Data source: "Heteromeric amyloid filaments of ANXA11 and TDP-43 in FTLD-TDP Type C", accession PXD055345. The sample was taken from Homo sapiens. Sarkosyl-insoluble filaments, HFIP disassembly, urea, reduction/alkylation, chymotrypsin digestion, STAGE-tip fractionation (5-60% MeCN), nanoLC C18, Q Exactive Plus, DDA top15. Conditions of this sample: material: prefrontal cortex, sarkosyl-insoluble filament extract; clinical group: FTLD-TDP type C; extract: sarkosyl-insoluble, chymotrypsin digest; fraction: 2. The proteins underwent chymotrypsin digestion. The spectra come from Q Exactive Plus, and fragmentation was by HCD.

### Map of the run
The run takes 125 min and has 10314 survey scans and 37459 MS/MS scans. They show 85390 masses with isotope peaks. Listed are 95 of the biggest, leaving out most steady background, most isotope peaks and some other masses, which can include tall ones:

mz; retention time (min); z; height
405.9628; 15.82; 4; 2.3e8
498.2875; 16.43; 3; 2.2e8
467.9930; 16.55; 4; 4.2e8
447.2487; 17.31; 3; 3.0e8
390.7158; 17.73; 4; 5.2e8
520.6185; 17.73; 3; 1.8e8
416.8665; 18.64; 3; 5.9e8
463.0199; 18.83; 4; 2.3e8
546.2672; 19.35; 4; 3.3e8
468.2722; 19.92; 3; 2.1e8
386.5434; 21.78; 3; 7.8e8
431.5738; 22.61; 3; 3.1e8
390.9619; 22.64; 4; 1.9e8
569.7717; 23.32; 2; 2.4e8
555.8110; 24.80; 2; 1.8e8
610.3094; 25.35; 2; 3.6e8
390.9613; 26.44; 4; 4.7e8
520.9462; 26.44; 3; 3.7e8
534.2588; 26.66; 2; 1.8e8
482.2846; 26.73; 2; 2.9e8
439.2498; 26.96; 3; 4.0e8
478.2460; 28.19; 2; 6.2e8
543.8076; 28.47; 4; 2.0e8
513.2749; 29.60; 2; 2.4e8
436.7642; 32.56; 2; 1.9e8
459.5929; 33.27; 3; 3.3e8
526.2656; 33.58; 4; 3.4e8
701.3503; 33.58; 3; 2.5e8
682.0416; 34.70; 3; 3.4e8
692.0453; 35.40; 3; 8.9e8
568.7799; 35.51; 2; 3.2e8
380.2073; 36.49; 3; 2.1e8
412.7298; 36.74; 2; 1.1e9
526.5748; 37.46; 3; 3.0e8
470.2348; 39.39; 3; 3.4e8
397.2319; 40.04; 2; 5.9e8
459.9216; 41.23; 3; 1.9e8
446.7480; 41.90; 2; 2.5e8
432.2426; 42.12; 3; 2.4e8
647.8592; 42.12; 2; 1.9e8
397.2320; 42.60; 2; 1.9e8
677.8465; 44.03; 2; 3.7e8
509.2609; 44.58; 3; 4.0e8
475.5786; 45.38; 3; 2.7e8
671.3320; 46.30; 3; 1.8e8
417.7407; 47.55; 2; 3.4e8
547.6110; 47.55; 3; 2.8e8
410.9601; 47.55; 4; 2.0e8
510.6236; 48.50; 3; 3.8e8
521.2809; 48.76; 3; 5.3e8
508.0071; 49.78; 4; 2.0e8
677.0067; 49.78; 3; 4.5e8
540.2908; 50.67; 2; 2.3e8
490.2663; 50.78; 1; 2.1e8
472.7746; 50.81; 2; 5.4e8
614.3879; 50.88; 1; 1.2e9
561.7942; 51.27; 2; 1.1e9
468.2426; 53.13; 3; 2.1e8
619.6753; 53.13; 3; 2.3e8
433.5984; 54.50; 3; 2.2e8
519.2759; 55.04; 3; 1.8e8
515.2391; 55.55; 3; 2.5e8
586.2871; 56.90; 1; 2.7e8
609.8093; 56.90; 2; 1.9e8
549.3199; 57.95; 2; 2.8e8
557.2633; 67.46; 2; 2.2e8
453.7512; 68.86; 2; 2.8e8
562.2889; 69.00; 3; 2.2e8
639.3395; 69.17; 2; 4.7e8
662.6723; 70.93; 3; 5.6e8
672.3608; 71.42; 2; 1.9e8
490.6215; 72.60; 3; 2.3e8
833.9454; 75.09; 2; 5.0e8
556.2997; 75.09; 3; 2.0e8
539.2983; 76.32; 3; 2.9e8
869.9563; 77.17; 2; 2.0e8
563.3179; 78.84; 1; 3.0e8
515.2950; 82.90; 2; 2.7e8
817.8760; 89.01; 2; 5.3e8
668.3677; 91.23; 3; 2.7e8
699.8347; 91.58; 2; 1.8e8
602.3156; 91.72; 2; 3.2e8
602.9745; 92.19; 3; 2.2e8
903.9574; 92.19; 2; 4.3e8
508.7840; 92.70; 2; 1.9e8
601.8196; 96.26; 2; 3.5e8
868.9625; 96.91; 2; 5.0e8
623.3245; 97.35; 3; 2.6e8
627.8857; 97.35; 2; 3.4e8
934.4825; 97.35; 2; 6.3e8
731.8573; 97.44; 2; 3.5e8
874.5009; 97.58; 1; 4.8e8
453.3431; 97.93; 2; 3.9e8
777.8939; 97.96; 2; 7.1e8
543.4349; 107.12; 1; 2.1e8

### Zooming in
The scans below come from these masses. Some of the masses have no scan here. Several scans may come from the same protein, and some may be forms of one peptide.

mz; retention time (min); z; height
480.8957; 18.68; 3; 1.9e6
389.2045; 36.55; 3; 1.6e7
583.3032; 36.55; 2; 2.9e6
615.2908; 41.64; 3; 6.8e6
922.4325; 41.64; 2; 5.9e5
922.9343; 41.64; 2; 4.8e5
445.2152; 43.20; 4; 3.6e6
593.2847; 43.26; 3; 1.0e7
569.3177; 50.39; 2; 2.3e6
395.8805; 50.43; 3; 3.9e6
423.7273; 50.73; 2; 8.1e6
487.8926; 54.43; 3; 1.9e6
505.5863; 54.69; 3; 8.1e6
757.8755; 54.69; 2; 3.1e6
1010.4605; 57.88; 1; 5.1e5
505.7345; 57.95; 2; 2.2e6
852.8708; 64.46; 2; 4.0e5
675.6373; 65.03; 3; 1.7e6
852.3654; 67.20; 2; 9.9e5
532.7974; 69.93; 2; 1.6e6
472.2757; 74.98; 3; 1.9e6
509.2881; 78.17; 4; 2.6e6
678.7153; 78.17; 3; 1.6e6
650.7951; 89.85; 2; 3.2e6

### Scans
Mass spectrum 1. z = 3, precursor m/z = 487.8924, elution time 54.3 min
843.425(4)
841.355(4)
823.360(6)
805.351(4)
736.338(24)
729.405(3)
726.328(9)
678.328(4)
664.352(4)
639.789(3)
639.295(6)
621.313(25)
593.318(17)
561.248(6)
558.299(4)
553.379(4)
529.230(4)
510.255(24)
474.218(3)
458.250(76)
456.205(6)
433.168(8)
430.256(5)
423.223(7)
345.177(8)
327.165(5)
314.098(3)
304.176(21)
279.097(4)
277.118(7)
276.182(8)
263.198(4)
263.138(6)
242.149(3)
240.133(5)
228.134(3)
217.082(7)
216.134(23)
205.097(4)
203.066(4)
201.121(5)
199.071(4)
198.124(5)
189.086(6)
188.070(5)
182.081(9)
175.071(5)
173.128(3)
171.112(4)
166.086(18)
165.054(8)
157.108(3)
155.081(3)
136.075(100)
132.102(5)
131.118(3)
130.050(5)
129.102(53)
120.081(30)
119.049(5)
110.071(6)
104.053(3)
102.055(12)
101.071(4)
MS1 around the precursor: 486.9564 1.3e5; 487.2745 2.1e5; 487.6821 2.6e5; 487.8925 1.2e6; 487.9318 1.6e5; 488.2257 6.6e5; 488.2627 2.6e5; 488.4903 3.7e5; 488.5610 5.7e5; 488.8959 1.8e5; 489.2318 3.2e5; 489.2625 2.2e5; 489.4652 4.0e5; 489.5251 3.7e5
Proposed sequence: RFPGYDSESKEF, 99%
Protein: Large ribosomal subunit protein uL18 (RPL5, P46777)
Matched peaks:
102.055 imm. E
120.081 imm. F
136.075 imm. Y
155.081 int. PG
166.086 y1
175.071 int. DS-CO
189.086 int. SE-CO
198.124 int. SK-H2O
199.071 int. SE-H2O
203.066 int. DS
216.134 int. SK
217.082 int. SE
276.182 a2
277.118 y2-H2O
279.097 int. YD
304.176 b2
327.165 int. ESK-H2O
345.177 int. ESK
423.223 y3
430.256 a4
433.168 int. PGYD
458.250 b4
474.218 int. ESKE
510.255 y4
593.318 a5
621.313 b5
639.295 y5
639.789 b11-H2O++
726.328 y6
736.338 b6
841.355 y7

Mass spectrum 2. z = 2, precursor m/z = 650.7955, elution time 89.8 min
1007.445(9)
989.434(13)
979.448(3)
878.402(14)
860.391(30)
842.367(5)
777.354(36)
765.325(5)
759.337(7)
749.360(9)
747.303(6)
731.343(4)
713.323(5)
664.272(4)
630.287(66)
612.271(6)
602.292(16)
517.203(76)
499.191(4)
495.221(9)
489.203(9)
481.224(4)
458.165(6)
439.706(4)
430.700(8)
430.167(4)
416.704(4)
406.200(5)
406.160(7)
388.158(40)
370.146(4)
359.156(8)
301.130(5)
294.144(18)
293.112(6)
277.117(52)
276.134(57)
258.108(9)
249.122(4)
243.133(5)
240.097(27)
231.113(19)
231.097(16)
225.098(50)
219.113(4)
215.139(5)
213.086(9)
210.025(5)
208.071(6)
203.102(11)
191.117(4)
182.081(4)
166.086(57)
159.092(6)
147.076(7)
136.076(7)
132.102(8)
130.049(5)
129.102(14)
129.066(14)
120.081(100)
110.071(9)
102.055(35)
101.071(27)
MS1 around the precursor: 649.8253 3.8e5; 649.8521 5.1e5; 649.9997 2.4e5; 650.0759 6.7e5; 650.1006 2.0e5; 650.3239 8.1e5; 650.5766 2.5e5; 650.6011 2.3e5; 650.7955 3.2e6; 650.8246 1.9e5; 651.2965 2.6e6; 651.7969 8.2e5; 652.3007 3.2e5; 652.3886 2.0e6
Proposed sequence: SHYEIFTEQF, 99%
Protein: Ketimine reductase mu-crystallin (CRYM, Q14894)
Matched peaks:
101.071 imm. Q
102.055 imm. E
110.071 imm. H
120.081 imm. F
136.076 imm. Y
166.086 y1
203.102 int. TE-CO
213.086 int. TE-H2O
215.139 int. EI-CO
225.098 b2
231.097 int. TE
231.113 int. FT-H2O
240.097 int. EQ-H2O
243.133 int. EI
249.122 int. FT
258.108 int. EQ
276.134 y2-H2O
277.117 y2-NH3
293.112 int. YE
294.144 y2
301.130 int. HY
359.156 int. TEQ
370.146 b3-H2O
388.158 b3
406.160 y3-NH3
430.700 b7-H2O++
439.706 b7++
495.221 b8-H2O++
499.191 b4-H2O
517.203 b4
602.292 a5
612.271 b5-H2O
630.287 b5
749.360 a6
759.337 b6-H2O
777.354 b6
860.391 b7-H2O
878.402 b7
979.448 a8
989.434 b8-H2O
1007.445 b8

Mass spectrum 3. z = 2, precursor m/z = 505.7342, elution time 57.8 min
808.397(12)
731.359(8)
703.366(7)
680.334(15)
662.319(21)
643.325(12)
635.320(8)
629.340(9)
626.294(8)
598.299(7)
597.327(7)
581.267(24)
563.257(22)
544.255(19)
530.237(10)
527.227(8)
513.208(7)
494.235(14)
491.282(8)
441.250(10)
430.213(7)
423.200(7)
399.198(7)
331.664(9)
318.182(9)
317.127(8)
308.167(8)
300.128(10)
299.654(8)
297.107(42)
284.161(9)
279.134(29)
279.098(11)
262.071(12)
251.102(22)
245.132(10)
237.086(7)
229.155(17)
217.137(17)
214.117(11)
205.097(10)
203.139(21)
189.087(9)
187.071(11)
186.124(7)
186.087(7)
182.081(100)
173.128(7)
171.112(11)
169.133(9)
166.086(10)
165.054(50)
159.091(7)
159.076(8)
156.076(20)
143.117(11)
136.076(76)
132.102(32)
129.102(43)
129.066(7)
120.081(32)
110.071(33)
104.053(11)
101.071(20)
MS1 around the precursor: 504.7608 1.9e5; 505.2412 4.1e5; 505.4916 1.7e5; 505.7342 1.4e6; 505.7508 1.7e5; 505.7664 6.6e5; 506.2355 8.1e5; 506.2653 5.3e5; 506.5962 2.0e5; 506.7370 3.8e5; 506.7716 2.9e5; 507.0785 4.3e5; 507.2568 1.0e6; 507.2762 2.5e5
Proposed sequence: IMGQNVADY, 99%
Protein: Large ribosomal subunit protein uL18 (RPL5, P46777)
Matched peaks:
101.071 imm. Q
104.053 imm. M
136.076 imm. Y
182.081 y1
217.137 a2
245.132 b2
279.098 y2-H2O
297.107 y2
300.128 int. GQN
317.127 int. MGQ
399.198 int. GQNV
430.213 b4
527.227 b5-NH3
544.255 b5
626.294 b6-NH3
643.325 b6

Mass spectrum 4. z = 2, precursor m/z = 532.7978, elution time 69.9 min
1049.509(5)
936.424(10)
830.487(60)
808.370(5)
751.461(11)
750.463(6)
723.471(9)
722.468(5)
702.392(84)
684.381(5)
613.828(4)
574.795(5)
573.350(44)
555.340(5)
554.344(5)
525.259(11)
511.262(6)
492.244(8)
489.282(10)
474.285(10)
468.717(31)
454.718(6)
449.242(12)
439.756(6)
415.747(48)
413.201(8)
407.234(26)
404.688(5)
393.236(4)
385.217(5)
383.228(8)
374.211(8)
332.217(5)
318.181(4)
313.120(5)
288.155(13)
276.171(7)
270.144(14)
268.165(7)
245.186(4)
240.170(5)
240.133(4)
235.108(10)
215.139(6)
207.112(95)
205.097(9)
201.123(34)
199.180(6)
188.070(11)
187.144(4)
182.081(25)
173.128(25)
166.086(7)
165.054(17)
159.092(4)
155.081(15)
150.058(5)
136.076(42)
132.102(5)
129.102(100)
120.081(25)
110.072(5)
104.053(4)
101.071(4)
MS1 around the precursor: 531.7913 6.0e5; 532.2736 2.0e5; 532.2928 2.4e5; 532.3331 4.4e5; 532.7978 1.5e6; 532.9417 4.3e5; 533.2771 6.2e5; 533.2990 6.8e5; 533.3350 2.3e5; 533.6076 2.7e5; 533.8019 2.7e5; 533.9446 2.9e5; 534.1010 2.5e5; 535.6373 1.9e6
Proposed sequence: SFKEVRIW, 99%
Protein: Ketimine reductase mu-crystallin (CRYM, Q14894)
Matched peaks:
120.081 imm. F
159.092 imm. W
205.097 y1
207.112 a2
235.108 b2
276.171 int. FK
318.181 y2
374.211 b6++
385.217 int. EVR
407.234 y6-NH3++
415.747 y6++
474.285 y3
489.282 y7++
492.244 b4
555.340 y4-H2O
573.350 y4
684.381 y5-H2O
702.392 y5
830.487 y6

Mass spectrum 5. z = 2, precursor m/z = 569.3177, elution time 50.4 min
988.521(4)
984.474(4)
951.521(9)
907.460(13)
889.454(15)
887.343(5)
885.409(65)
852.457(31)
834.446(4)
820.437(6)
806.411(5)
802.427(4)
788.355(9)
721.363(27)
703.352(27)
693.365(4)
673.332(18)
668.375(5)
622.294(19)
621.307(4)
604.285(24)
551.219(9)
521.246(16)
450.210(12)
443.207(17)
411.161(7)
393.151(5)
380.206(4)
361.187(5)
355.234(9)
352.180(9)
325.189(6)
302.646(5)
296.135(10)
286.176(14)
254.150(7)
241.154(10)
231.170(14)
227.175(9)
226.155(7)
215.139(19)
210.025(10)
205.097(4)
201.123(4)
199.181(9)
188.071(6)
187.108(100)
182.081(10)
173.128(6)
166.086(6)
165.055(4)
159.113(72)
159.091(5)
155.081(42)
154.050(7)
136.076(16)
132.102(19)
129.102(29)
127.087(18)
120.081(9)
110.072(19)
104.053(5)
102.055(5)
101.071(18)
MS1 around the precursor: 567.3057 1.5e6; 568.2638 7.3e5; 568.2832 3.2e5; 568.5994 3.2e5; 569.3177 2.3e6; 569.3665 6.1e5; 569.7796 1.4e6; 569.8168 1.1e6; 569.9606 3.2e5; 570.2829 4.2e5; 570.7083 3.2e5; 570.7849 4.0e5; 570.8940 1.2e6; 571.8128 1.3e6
Proposed sequence: SVVPSHQATVL, 99%
Protein: Ketimine reductase mu-crystallin (CRYM, Q14894)
Matched peaks:
101.071 imm. Q
110.072 imm. H
132.102 y1
159.113 a2
187.108 b2
231.170 y2
286.176 b3
450.210 int. PSHQ
521.246 int. PSHQA
622.294 int. PSHQAT
668.375 y6
806.411 b8
834.446 y8-H2O
852.457 y8
889.454 b9-H2O
907.460 b9
951.521 y9
988.521 b10-H2O

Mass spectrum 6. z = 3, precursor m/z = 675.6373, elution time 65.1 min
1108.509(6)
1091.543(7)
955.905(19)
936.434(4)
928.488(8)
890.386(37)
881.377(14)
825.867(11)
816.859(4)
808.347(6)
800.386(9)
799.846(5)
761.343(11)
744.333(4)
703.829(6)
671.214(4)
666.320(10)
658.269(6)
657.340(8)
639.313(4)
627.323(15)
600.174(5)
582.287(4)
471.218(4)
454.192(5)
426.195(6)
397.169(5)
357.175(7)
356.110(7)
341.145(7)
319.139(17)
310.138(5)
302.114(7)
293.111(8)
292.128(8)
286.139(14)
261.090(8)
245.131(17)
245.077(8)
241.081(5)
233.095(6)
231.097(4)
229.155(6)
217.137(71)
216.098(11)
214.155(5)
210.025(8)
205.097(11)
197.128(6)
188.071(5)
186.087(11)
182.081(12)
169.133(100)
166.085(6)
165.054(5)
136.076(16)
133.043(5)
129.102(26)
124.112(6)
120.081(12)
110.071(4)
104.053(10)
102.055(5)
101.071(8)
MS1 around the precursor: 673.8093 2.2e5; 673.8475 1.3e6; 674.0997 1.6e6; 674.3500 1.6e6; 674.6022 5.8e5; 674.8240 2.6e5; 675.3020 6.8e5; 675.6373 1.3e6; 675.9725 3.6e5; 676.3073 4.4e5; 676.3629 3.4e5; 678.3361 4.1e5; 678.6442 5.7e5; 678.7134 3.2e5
Proposed sequence: LMEEDEDAYKKQFSQY picked at isotope +1, 99%
Protein: Large ribosomal subunit protein uL18 (RPL5, P46777)
Matched peaks:
101.071 imm. Q
102.055 imm. E
104.053 imm. M
120.081 imm. F
136.076 imm. Y
182.081 y1
216.098 int. SQ
217.137 a2
233.095 int. ME-CO
245.077 int. ED
245.131 b2
261.090 int. ME
292.128 y2-H2O
293.111 y2-NH3
310.138 y2
397.169 y3
639.313 y10++
703.829 y11++
761.343 y12++
800.386 y6
816.859 y13-H2O++
825.867 y13++
881.377 y14-H2O++
890.386 y14++
928.488 y7
955.905 y15++
1091.543 y8

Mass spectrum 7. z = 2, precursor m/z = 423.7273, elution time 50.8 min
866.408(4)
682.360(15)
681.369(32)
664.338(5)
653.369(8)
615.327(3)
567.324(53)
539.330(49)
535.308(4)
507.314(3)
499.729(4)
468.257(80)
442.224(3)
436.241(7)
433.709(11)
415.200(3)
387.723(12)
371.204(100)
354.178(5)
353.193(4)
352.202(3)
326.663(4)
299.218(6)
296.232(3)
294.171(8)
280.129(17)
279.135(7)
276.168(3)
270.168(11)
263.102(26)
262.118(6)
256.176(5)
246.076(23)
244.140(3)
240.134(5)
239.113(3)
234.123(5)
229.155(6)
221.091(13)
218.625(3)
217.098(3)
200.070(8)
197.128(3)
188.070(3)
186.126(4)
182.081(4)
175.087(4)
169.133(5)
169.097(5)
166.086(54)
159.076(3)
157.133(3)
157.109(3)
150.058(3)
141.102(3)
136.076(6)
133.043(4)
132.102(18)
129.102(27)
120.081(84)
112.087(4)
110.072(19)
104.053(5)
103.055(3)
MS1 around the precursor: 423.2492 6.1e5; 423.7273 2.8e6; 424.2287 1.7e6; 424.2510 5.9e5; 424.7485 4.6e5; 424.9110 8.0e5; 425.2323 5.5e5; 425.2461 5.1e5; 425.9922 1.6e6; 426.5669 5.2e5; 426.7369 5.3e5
Proposed sequence: RVDPVNF, 99%
Protein: Hemoglobin subunit alpha (HBA1, P69905) (or a close relative)
Matched peaks:
112.087 imm. R-NH3
120.081 imm. F
166.086 y1
169.133 int. PV-CO
197.128 int. PV
256.176 b2
262.118 y2-H2O
263.102 y2-NH3
280.129 y2
353.193 b3-H2O
354.178 b3-NH3
371.204 b3
468.257 b4
539.330 a5
567.324 b5
653.369 a6
664.338 b6-NH3
681.369 b6

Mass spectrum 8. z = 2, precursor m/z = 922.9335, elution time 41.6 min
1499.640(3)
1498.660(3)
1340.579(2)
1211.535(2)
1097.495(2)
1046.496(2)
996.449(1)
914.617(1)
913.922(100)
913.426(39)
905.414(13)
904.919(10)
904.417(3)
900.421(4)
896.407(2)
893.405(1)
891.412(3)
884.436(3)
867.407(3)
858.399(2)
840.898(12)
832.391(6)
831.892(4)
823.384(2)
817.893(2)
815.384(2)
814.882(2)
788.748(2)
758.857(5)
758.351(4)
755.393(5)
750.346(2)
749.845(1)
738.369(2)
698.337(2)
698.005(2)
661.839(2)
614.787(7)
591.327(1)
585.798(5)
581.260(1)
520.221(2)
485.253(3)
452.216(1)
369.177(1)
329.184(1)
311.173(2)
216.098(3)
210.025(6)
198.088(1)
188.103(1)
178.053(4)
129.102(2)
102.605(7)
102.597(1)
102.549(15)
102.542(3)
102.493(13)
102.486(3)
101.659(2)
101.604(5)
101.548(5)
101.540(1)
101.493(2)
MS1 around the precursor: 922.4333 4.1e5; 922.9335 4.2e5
Proposed sequence: QSIGTENTEENRRFY picked at isotope +1, 99%
Protein: Fructose-bisphosphate aldolase A (ALDOA, P04075)
Matched peaks:
188.103 a2
198.088 b2-H2O
216.098 b2
311.173 b3-H2O
329.184 b3
369.177 b4-NH3
485.253 y3
614.787 y9++
738.369 y5-NH3
749.845 b13-NH3++
750.346 b13-NH3++ isotope
755.393 y5
758.351 b13++
758.857 b13++ isotope
814.882 y13++
815.384 y13++ isotope
823.384 b14-NH3++
831.892 b14++
832.391 b14++ isotope
858.399 y14++
867.407 y6-NH3
884.436 y6
913.426 prec-H2O++
913.922 prec-NH3++
996.449 y7-NH3
1097.495 y8-NH3
1211.535 y9-NH3
1340.579 y10-NH3
1498.660 b13-NH3

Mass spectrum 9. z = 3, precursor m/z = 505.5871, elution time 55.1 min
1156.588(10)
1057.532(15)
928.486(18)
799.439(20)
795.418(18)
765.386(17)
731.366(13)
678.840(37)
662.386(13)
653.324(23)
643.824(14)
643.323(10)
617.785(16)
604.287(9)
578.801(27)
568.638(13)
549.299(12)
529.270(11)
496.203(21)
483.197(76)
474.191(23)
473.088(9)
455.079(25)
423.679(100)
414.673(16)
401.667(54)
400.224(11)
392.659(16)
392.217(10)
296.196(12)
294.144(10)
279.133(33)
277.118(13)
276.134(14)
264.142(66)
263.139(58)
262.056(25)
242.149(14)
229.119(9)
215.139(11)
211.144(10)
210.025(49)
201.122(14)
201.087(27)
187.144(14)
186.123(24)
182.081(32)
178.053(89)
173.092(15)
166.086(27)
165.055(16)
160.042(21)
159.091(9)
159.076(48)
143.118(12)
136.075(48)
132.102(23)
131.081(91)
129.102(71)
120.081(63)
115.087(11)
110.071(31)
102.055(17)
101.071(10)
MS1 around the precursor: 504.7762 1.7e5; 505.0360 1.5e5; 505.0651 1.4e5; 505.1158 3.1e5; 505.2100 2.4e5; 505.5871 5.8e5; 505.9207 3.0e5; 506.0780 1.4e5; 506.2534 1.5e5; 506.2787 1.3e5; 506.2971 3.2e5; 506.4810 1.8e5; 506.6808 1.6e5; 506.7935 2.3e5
Proposed sequence: SAAEVEEHLRSSSL, 99%
Protein: Ketimine reductase mu-crystallin (CRYM, Q14894)
Matched peaks:
102.055 imm. E
110.071 imm. H
131.081 a2
132.102 y1
159.076 b2
201.122 y2-H2O
400.224 y7++
529.270 y9++
549.299 y5
578.801 y10++
643.323 y11++
643.824 y11++ isotope
662.386 y6
678.840 y12++
799.439 y7
928.486 y8
1057.532 y9
1156.588 y10

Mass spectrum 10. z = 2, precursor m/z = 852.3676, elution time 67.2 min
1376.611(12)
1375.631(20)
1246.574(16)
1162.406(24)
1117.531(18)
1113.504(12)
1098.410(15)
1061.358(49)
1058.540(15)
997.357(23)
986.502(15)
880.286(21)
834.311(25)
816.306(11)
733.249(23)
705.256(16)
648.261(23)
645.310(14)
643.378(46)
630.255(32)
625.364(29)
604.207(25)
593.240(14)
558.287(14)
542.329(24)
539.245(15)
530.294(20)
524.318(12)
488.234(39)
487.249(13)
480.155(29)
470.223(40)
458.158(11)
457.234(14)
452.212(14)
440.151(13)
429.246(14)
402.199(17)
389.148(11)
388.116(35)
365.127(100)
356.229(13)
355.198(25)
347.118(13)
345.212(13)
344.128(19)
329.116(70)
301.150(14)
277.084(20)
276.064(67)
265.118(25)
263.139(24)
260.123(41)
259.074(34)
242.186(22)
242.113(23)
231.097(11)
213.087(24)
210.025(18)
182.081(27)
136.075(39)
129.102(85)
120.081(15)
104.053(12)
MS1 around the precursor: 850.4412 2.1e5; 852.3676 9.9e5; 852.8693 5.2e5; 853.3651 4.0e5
Proposed sequence: IKNSVTPDMMEEM[Oxidation]Y, 99%
Protein: Large ribosomal subunit protein uL18 (RPL5, P46777)
Matched peaks:
104.053 imm. M
136.075 imm. Y
182.081 y1
242.186 b2
265.118 y2-CH4SO
301.150 int. NSV
329.116 y2
344.128 int. PDM
356.229 b3
402.199 int. NSVT
429.246 int. KNSV
440.151 y3-H2O
458.158 y3
524.318 b5-H2O
542.329 b5
604.207 int. PDMME
625.364 b6-H2O
643.378 b6
733.249 int. PDMMEE
986.502 b9
997.357 y8-CH4SO
1061.358 y8
1098.410 y9-CH4SO
1117.531 b10
1162.406 y9
1246.574 b11
1375.631 b12

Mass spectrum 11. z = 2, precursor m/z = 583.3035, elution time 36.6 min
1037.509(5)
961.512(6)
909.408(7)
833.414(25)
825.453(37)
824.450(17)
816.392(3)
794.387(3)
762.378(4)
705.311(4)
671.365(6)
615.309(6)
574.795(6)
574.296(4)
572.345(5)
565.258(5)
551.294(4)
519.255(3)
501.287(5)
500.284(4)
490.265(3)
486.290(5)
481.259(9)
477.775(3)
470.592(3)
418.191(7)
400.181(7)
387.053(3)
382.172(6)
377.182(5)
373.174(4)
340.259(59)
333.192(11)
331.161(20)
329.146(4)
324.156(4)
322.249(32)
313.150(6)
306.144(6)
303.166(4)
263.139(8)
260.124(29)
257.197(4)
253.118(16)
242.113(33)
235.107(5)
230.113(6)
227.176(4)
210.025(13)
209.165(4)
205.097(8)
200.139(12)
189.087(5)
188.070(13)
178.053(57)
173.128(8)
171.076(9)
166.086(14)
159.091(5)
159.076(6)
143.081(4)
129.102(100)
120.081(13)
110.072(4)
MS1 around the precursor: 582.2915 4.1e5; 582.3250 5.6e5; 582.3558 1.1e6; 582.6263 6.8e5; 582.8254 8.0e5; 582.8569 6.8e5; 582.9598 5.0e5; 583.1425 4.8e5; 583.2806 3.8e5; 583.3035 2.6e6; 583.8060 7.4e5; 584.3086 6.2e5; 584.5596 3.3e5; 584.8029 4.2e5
Proposed sequence: KKDGADFAKW, 99%
Protein: Fructose-bisphosphate aldolase A (ALDOA, P04075) (or a close relative)
Matched peaks:
120.081 imm. F
159.091 imm. W
205.097 y1
257.197 b2
333.192 y2
481.259 b9++
500.284 b5
519.255 y9++
551.294 y4
574.296 prec-H2O++
574.795 prec-NH3++
615.309 b6
762.378 b7
794.387 y7
816.392 b8-NH3
833.414 b8
909.408 y8
961.512 b9
1037.509 y9

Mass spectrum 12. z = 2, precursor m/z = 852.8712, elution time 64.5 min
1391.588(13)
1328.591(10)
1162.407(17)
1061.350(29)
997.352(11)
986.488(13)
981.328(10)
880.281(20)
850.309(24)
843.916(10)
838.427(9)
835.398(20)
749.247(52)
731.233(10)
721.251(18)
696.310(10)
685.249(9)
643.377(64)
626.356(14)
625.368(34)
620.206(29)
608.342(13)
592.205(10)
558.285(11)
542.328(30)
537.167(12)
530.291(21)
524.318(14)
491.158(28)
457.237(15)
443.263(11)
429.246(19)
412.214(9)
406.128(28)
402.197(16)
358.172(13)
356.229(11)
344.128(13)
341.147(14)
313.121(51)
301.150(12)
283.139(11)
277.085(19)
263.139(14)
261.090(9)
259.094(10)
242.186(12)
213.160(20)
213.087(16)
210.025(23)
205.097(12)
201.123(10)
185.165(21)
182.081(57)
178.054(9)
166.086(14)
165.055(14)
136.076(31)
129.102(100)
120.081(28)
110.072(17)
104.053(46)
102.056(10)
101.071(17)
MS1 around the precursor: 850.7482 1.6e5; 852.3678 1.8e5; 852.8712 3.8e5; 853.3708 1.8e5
Proposed sequence: IKNSVTPDMM[Oxidation]EEMY picked at isotope +1, 90%; IKNSVTPDM[Oxidation]MEEMY picked at isotope +1, 5%
The site of the modification is ambiguous.
Protein: Large ribosomal subunit protein uL18 (RPL5, P46777)
Matched peaks, assuming the first:
102.056 imm. E
104.053 imm. M
136.076 imm. Y
182.081 y1
242.186 b2
283.139 int. NSV-H2O
301.150 int. NSV
313.121 y2
344.128 int. PDM
356.229 b3
402.197 int. NSVT
406.128 int. M[Oxidation]EE
429.246 int. KNSV
443.263 b4
524.318 b5-H2O
537.167 int. MM[Oxidation]EE
542.328 b5
620.206 int. PDMM[Oxidation]E
625.368 b6-H2O
626.356 b6-NH3
643.377 b6
696.310 b12++
749.247 int. PDMM[Oxidation]EE
838.427 b8-NH3
986.488 b9
1162.407 y9

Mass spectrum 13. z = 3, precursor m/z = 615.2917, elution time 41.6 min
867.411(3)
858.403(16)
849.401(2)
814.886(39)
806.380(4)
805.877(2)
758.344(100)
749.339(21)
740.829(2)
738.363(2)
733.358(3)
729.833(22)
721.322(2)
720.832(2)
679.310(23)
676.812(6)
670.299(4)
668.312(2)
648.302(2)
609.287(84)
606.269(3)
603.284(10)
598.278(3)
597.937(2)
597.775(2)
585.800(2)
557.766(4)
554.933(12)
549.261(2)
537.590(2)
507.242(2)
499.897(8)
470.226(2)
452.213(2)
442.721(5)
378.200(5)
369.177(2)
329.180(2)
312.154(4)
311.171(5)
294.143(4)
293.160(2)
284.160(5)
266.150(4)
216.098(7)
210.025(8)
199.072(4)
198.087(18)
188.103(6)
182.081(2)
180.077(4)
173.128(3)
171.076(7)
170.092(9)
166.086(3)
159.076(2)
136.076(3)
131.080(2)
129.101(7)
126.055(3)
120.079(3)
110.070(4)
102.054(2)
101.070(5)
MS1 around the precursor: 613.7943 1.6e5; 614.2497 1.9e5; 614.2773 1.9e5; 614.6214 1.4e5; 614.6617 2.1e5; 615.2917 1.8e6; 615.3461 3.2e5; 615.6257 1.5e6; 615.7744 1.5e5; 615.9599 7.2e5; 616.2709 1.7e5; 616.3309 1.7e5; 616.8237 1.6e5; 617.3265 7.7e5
Proposed sequence: QSIGTENTEENRRFY, 99%
Protein: Fructose-bisphosphate aldolase A (ALDOA, P04075)
Matched peaks:
101.070 a1
102.054 imm. E
120.079 imm. F
131.080 int. GT-CO
136.076 imm. Y
159.076 int. GT
182.081 y1
188.103 a2
198.087 b2-H2O
199.072 b2-NH3
216.098 b2
311.171 b3-H2O
312.154 b3-NH3
329.180 b3
369.177 b4-NH3
378.200 y5++
442.721 y6++
470.226 b5-NH3
507.242 y7++
557.766 y8++
598.278 b6-H2O
606.269 y9-NH3++
609.287 prec-H2O+++
670.299 y10-H2O++
679.310 y10++
720.832 y11-H2O++
721.322 y11-NH3++
729.833 y11++
738.363 y5-NH3
749.339 y12-H2O++
758.344 y12++
805.877 y13-H2O++
806.380 y13-NH3++
814.886 y13++
849.401 y14-H2O++
858.403 y14++
867.411 y6-NH3

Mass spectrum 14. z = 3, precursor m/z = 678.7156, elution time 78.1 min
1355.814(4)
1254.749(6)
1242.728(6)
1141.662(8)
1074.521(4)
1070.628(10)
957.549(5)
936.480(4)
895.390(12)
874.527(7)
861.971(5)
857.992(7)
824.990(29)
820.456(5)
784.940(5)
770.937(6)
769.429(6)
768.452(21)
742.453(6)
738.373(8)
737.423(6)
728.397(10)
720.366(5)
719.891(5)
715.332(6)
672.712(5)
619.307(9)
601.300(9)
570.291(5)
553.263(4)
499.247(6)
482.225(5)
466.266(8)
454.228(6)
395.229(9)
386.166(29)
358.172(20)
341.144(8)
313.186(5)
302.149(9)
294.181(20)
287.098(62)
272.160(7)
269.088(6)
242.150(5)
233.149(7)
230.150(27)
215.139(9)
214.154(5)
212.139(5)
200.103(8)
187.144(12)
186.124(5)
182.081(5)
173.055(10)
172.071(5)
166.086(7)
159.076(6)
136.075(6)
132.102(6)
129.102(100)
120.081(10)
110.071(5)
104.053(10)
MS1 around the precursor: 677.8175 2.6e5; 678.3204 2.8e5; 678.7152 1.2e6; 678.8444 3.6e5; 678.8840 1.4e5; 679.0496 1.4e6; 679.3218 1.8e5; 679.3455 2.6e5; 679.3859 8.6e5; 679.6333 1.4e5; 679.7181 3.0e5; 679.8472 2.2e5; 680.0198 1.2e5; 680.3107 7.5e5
Proposed sequence: DGNVITAKRTAAVSAIATKF, 99%
Protein: Ketimine reductase mu-crystallin (CRYM, Q14894)
Matched peaks:
120.081 imm. F
166.086 y1
173.055 b2
242.150 int. AAV
269.088 b3-H2O
272.160 int. SAI
287.098 b3
294.181 y2
358.172 a4
386.166 b4
395.229 y3
466.266 y4
482.225 b5-NH3
499.247 b5
672.712 prec-H2O+++
719.891 b15-NH3++
728.397 b15++
737.423 y7
768.452 y15++
784.940 b16++
820.456 b17++
824.990 y16++
861.971 b18-H2O++
874.527 y17++

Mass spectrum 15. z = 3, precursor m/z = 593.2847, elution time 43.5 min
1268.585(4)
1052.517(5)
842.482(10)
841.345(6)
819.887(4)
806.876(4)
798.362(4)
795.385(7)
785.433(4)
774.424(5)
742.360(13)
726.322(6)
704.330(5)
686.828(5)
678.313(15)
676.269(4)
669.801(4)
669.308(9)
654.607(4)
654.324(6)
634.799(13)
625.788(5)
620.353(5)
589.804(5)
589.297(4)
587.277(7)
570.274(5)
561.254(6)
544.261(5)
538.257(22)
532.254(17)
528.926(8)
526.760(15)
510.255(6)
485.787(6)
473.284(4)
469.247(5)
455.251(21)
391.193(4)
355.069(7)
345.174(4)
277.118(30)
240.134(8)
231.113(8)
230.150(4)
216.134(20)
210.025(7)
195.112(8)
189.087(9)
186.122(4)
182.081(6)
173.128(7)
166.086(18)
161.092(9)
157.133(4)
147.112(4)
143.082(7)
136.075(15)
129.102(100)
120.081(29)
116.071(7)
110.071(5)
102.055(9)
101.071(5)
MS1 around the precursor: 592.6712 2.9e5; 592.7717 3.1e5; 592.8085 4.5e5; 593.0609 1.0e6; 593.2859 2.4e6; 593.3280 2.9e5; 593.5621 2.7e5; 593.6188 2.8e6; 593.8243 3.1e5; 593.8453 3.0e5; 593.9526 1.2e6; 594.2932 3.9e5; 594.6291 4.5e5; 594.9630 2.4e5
Relative to scan 1, the neutral mass is about 316.18 Da heavier. Recurring here: scan 1's y1, y4, y6 and y7. Shifted by that mass: that scan's b2 to 620.353 (b5 here), b4 to 774.424 (b7 here), b6 to 1052.517 (b9 here).
Proposed sequence: STKRFPGYDSESKEF, 99%
Protein: Large ribosomal subunit protein uL18 (RPL5, P46777)
Matched peaks:
102.055 imm. E
120.081 imm. F
136.075 imm. Y
161.092 a2
166.086 y1
189.087 b2
216.134 int. SK
230.150 int. TK
277.118 y2-H2O
345.174 int. ESK
469.247 b8++
473.284 b4
510.255 y4
526.760 b9++
570.274 b10++
587.277 prec-H2O+++
620.353 b5
625.788 b11-H2O++
634.799 b11++
669.308 b12-H2O++
669.801 b12-NH3++
678.313 b12++
726.322 y6
742.360 b13++
774.424 b7
795.385 y13++
798.362 b14-NH3++
806.876 b14++
841.345 y7
1052.517 b9
1268.585 b11

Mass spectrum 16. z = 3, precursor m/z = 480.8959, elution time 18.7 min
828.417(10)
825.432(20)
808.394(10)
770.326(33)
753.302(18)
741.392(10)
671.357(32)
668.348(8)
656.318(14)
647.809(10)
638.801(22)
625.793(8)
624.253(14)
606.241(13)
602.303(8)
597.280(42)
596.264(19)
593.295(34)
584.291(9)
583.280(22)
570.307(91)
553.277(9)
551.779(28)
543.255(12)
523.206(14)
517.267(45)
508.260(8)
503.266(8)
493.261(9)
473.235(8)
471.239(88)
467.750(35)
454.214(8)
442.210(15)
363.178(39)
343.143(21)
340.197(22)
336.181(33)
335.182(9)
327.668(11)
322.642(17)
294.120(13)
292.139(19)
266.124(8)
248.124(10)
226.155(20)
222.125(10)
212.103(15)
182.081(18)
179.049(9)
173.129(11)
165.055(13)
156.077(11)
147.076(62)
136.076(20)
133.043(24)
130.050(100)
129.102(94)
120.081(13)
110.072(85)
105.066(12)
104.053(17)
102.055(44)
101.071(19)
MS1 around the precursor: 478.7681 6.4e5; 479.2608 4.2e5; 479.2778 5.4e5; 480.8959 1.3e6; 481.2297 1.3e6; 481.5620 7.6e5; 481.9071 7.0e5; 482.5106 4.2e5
Proposed sequence: KPNMVTPGHAC[Carbamidomethyl]TQ, 99%
Protein: Fructose-bisphosphate aldolase A (ALDOA, P04075)
Matched peaks:
101.071 imm. Q
104.053 imm. M
105.066 b2-NH3++
110.072 imm. H
130.050 y1-NH3
133.043 imm. C(cam)
147.076 y1
212.103 int. PN
226.155 b2
248.124 y2
266.124 int. GHA
292.139 int. PGH
327.668 b6-NH3++
336.181 b6++
340.197 b3
343.143 int. PNM
363.178 int. PGHA
442.210 int. PNMV
454.214 b4-NH3
471.239 b4
473.235 b9-NH3++
508.260 b10-H2O++
517.267 b10++
523.206 int. PGHAC[Carbamidomethyl]
553.277 b5-NH3
570.307 b5
597.280 b11++
624.253 int. PGHAC[Carbamidomethyl]T
638.801 b12-H2O++
647.809 b12++
671.357 b6
753.302 y7-NH3
770.326 y7
825.432 b8

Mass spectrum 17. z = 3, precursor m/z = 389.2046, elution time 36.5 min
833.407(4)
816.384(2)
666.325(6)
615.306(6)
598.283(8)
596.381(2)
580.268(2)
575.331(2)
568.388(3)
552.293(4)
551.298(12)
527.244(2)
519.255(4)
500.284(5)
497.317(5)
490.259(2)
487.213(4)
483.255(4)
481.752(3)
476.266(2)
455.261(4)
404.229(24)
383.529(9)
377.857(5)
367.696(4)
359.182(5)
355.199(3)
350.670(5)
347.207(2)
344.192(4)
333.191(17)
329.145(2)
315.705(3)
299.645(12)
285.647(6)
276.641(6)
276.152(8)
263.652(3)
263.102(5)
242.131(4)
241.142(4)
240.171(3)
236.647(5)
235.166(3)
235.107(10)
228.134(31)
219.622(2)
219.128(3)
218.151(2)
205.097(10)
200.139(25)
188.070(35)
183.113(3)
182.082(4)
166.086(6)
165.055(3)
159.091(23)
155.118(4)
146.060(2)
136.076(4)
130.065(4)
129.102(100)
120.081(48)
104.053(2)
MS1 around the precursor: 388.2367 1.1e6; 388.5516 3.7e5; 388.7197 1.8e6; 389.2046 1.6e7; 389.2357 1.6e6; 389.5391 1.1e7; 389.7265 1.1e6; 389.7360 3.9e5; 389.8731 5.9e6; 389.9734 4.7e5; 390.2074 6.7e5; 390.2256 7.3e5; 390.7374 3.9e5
Same neutral mass as scan 11, in a different charge state and at about the same time. Recurring here: scan 11's b5, b6, b8, y1, y2, y4 and y9++.
Proposed sequence: KKDGADFAKW, 99%
Protein: Fructose-bisphosphate aldolase A (ALDOA, P04075) (or a close relative)
Matched peaks:
120.081 imm. F
129.102 b2++
159.091 imm. W
200.139 int. AK
205.097 y1
235.107 int. DF-CO
240.171 b2-NH3
242.131 b5-NH3++
263.102 int. DF
276.152 y4++
299.645 b6-NH3++
333.191 y2
347.207 int. FAK
355.199 b3-NH3
383.529 prec-NH3+++
404.229 y3
483.255 b5-NH3
500.284 b5
519.255 y9++
551.298 y4
598.283 b6-NH3
615.306 b6
666.325 y5
816.384 b8-NH3
833.407 b8

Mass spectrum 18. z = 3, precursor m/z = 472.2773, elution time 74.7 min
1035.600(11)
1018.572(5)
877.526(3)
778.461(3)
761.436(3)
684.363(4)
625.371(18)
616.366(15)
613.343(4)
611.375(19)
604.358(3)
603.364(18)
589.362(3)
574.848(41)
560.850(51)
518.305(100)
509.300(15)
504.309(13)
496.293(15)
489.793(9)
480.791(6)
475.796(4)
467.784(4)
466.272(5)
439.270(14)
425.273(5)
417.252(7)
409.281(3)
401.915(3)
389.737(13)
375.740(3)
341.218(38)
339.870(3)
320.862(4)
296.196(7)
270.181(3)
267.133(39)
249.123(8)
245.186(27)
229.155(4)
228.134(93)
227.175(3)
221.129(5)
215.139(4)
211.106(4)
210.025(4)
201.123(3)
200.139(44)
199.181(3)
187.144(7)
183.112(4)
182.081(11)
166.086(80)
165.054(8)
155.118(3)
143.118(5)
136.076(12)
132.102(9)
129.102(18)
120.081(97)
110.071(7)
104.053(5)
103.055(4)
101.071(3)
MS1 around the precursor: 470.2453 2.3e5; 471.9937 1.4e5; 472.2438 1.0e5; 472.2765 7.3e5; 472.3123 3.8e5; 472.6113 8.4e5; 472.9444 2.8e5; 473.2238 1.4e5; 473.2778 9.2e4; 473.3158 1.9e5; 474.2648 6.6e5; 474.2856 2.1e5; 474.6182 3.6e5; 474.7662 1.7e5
Proposed sequence: RRTVPPAVTGITF, 99%
Protein: Fructose-bisphosphate aldolase A (ALDOA, P04075)
Matched peaks:
120.081 imm. F
166.086 y1
183.112 int. TV-H2O
187.144 int. IT-CO
201.123 int. TV
215.139 int. IT
249.123 y2-H2O
267.133 y2
389.737 b7++
439.270 b8++
466.272 prec-H2O+++
480.791 b9-H2O++
489.793 b9++
496.293 b4-NH3
509.300 b10-H2O++
518.305 b10++
574.848 b11++
616.366 b12-H2O++
625.371 b12++
761.436 b7-NH3
778.461 b7
1018.572 b10-NH3
1035.600 b10

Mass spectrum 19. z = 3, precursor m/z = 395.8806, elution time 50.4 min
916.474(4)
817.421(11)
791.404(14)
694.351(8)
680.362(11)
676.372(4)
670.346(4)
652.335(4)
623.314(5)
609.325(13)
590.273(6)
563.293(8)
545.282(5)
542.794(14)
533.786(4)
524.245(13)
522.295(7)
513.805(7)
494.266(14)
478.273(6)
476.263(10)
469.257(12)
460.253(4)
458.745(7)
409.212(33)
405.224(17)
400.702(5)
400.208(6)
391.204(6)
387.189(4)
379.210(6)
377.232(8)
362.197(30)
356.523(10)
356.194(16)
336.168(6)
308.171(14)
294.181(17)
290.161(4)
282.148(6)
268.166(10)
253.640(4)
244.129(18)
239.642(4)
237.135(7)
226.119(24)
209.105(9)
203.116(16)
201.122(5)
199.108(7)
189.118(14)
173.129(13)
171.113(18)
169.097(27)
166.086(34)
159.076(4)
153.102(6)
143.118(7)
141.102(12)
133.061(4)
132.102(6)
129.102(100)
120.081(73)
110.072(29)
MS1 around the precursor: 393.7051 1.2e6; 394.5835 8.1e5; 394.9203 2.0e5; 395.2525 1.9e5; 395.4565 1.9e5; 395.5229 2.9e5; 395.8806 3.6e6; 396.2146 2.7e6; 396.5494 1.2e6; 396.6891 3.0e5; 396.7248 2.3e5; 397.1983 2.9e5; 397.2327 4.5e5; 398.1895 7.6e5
Proposed sequence: TPAVHASLDKF, 99%
Protein: Hemoglobin subunit alpha (HBA1, P69905) (or a close relative)
Matched peaks:
110.072 imm. H
120.081 imm. F
166.086 y1
171.113 a2
199.108 b2
253.640 b5++
268.166 int. PAV
294.181 y2
308.171 int. AVH
362.197 y10+++
379.210 int. AVHA
387.189 int. ASLD
400.208 y7-H2O++
400.702 y7-NH3++
405.224 int. PAVH
409.212 y3
458.745 y8++
476.263 int. PAVHA
494.266 y9++
522.295 y4
533.786 y10-H2O++
542.794 y10++
563.293 int. PAVHAS
609.325 y5
680.362 y6
817.421 y7

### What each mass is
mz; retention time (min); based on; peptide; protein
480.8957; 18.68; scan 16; KPNMVTPGHAC[Carbamidomethyl]TQ; ALDOA
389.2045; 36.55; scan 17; KKDGADFAKW; ALDOA (or a close relative)
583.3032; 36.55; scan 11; KKDGADFAKW; ALDOA (or a close relative)
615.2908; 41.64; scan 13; QSIGTENTEENRRFY; ALDOA
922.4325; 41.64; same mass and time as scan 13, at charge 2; QSIGTENTEENRRFY; ALDOA
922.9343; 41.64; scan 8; QSIGTENTEENRRFY picked at isotope +1; ALDOA
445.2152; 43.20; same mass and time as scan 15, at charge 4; STKRFPGYDSESKEF; RPL5
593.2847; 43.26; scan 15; STKRFPGYDSESKEF; RPL5
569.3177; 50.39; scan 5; SVVPSHQATVL; CRYM
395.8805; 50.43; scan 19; TPAVHASLDKF; HBA1 (or a close relative)
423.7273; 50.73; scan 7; RVDPVNF; HBA1 (or a close relative)
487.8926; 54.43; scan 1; RFPGYDSESKEF; RPL5
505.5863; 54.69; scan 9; SAAEVEEHLRSSSL; CRYM
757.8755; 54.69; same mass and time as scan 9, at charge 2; SAAEVEEHLRSSSL; CRYM
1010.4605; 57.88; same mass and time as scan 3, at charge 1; IMGQNVADY; RPL5
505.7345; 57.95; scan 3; IMGQNVADY; RPL5
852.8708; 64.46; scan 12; IKNSVTPDMM[Oxidation]EEMY picked at isotope +1 (site uncertain); RPL5
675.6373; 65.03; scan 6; LMEEDEDAYKKQFSQY picked at isotope +1; RPL5
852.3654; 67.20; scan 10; IKNSVTPDMMEEM[Oxidation]Y; RPL5
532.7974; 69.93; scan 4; SFKEVRIW; CRYM
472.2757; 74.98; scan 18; RRTVPPAVTGITF; ALDOA
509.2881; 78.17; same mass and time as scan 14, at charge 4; DGNVITAKRTAAVSAIATKF; CRYM
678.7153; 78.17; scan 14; DGNVITAKRTAAVSAIATKF; CRYM
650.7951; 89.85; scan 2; SHYEIFTEQF; CRYM

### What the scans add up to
- Scans 1, 3, 6, 10, 12 and 15: 5 peptides of Large ribosomal subunit protein uL18 (RPL5, P46777). These scans cover residues 176-190, 199-207 and 211-240 of its 297 residues.
- Scans 2, 4, 5, 9 and 14: 5 peptides of Ketimine reductase mu-crystallin (CRYM, Q14894). These scans cover residues 9-22, 87-97, 111-130 and 150-167 of its 314 residues.
- Scans 7 and 19: 2 peptides of Hemoglobin subunit alpha (HBA1, P69905). These scans cover residues 93-99 and 119-129 of its 142 residues. 1 of the peptides could also come from a close relative.
- Scans 8, 11, 13, 16, 17 and 18: 4 peptides of Fructose-bisphosphate aldolase A (ALDOA, P04075). These scans cover residues 45-59, 139-148, 230-242 and 258-270 of its 364 residues. 1 of the peptides could also come from a close relative.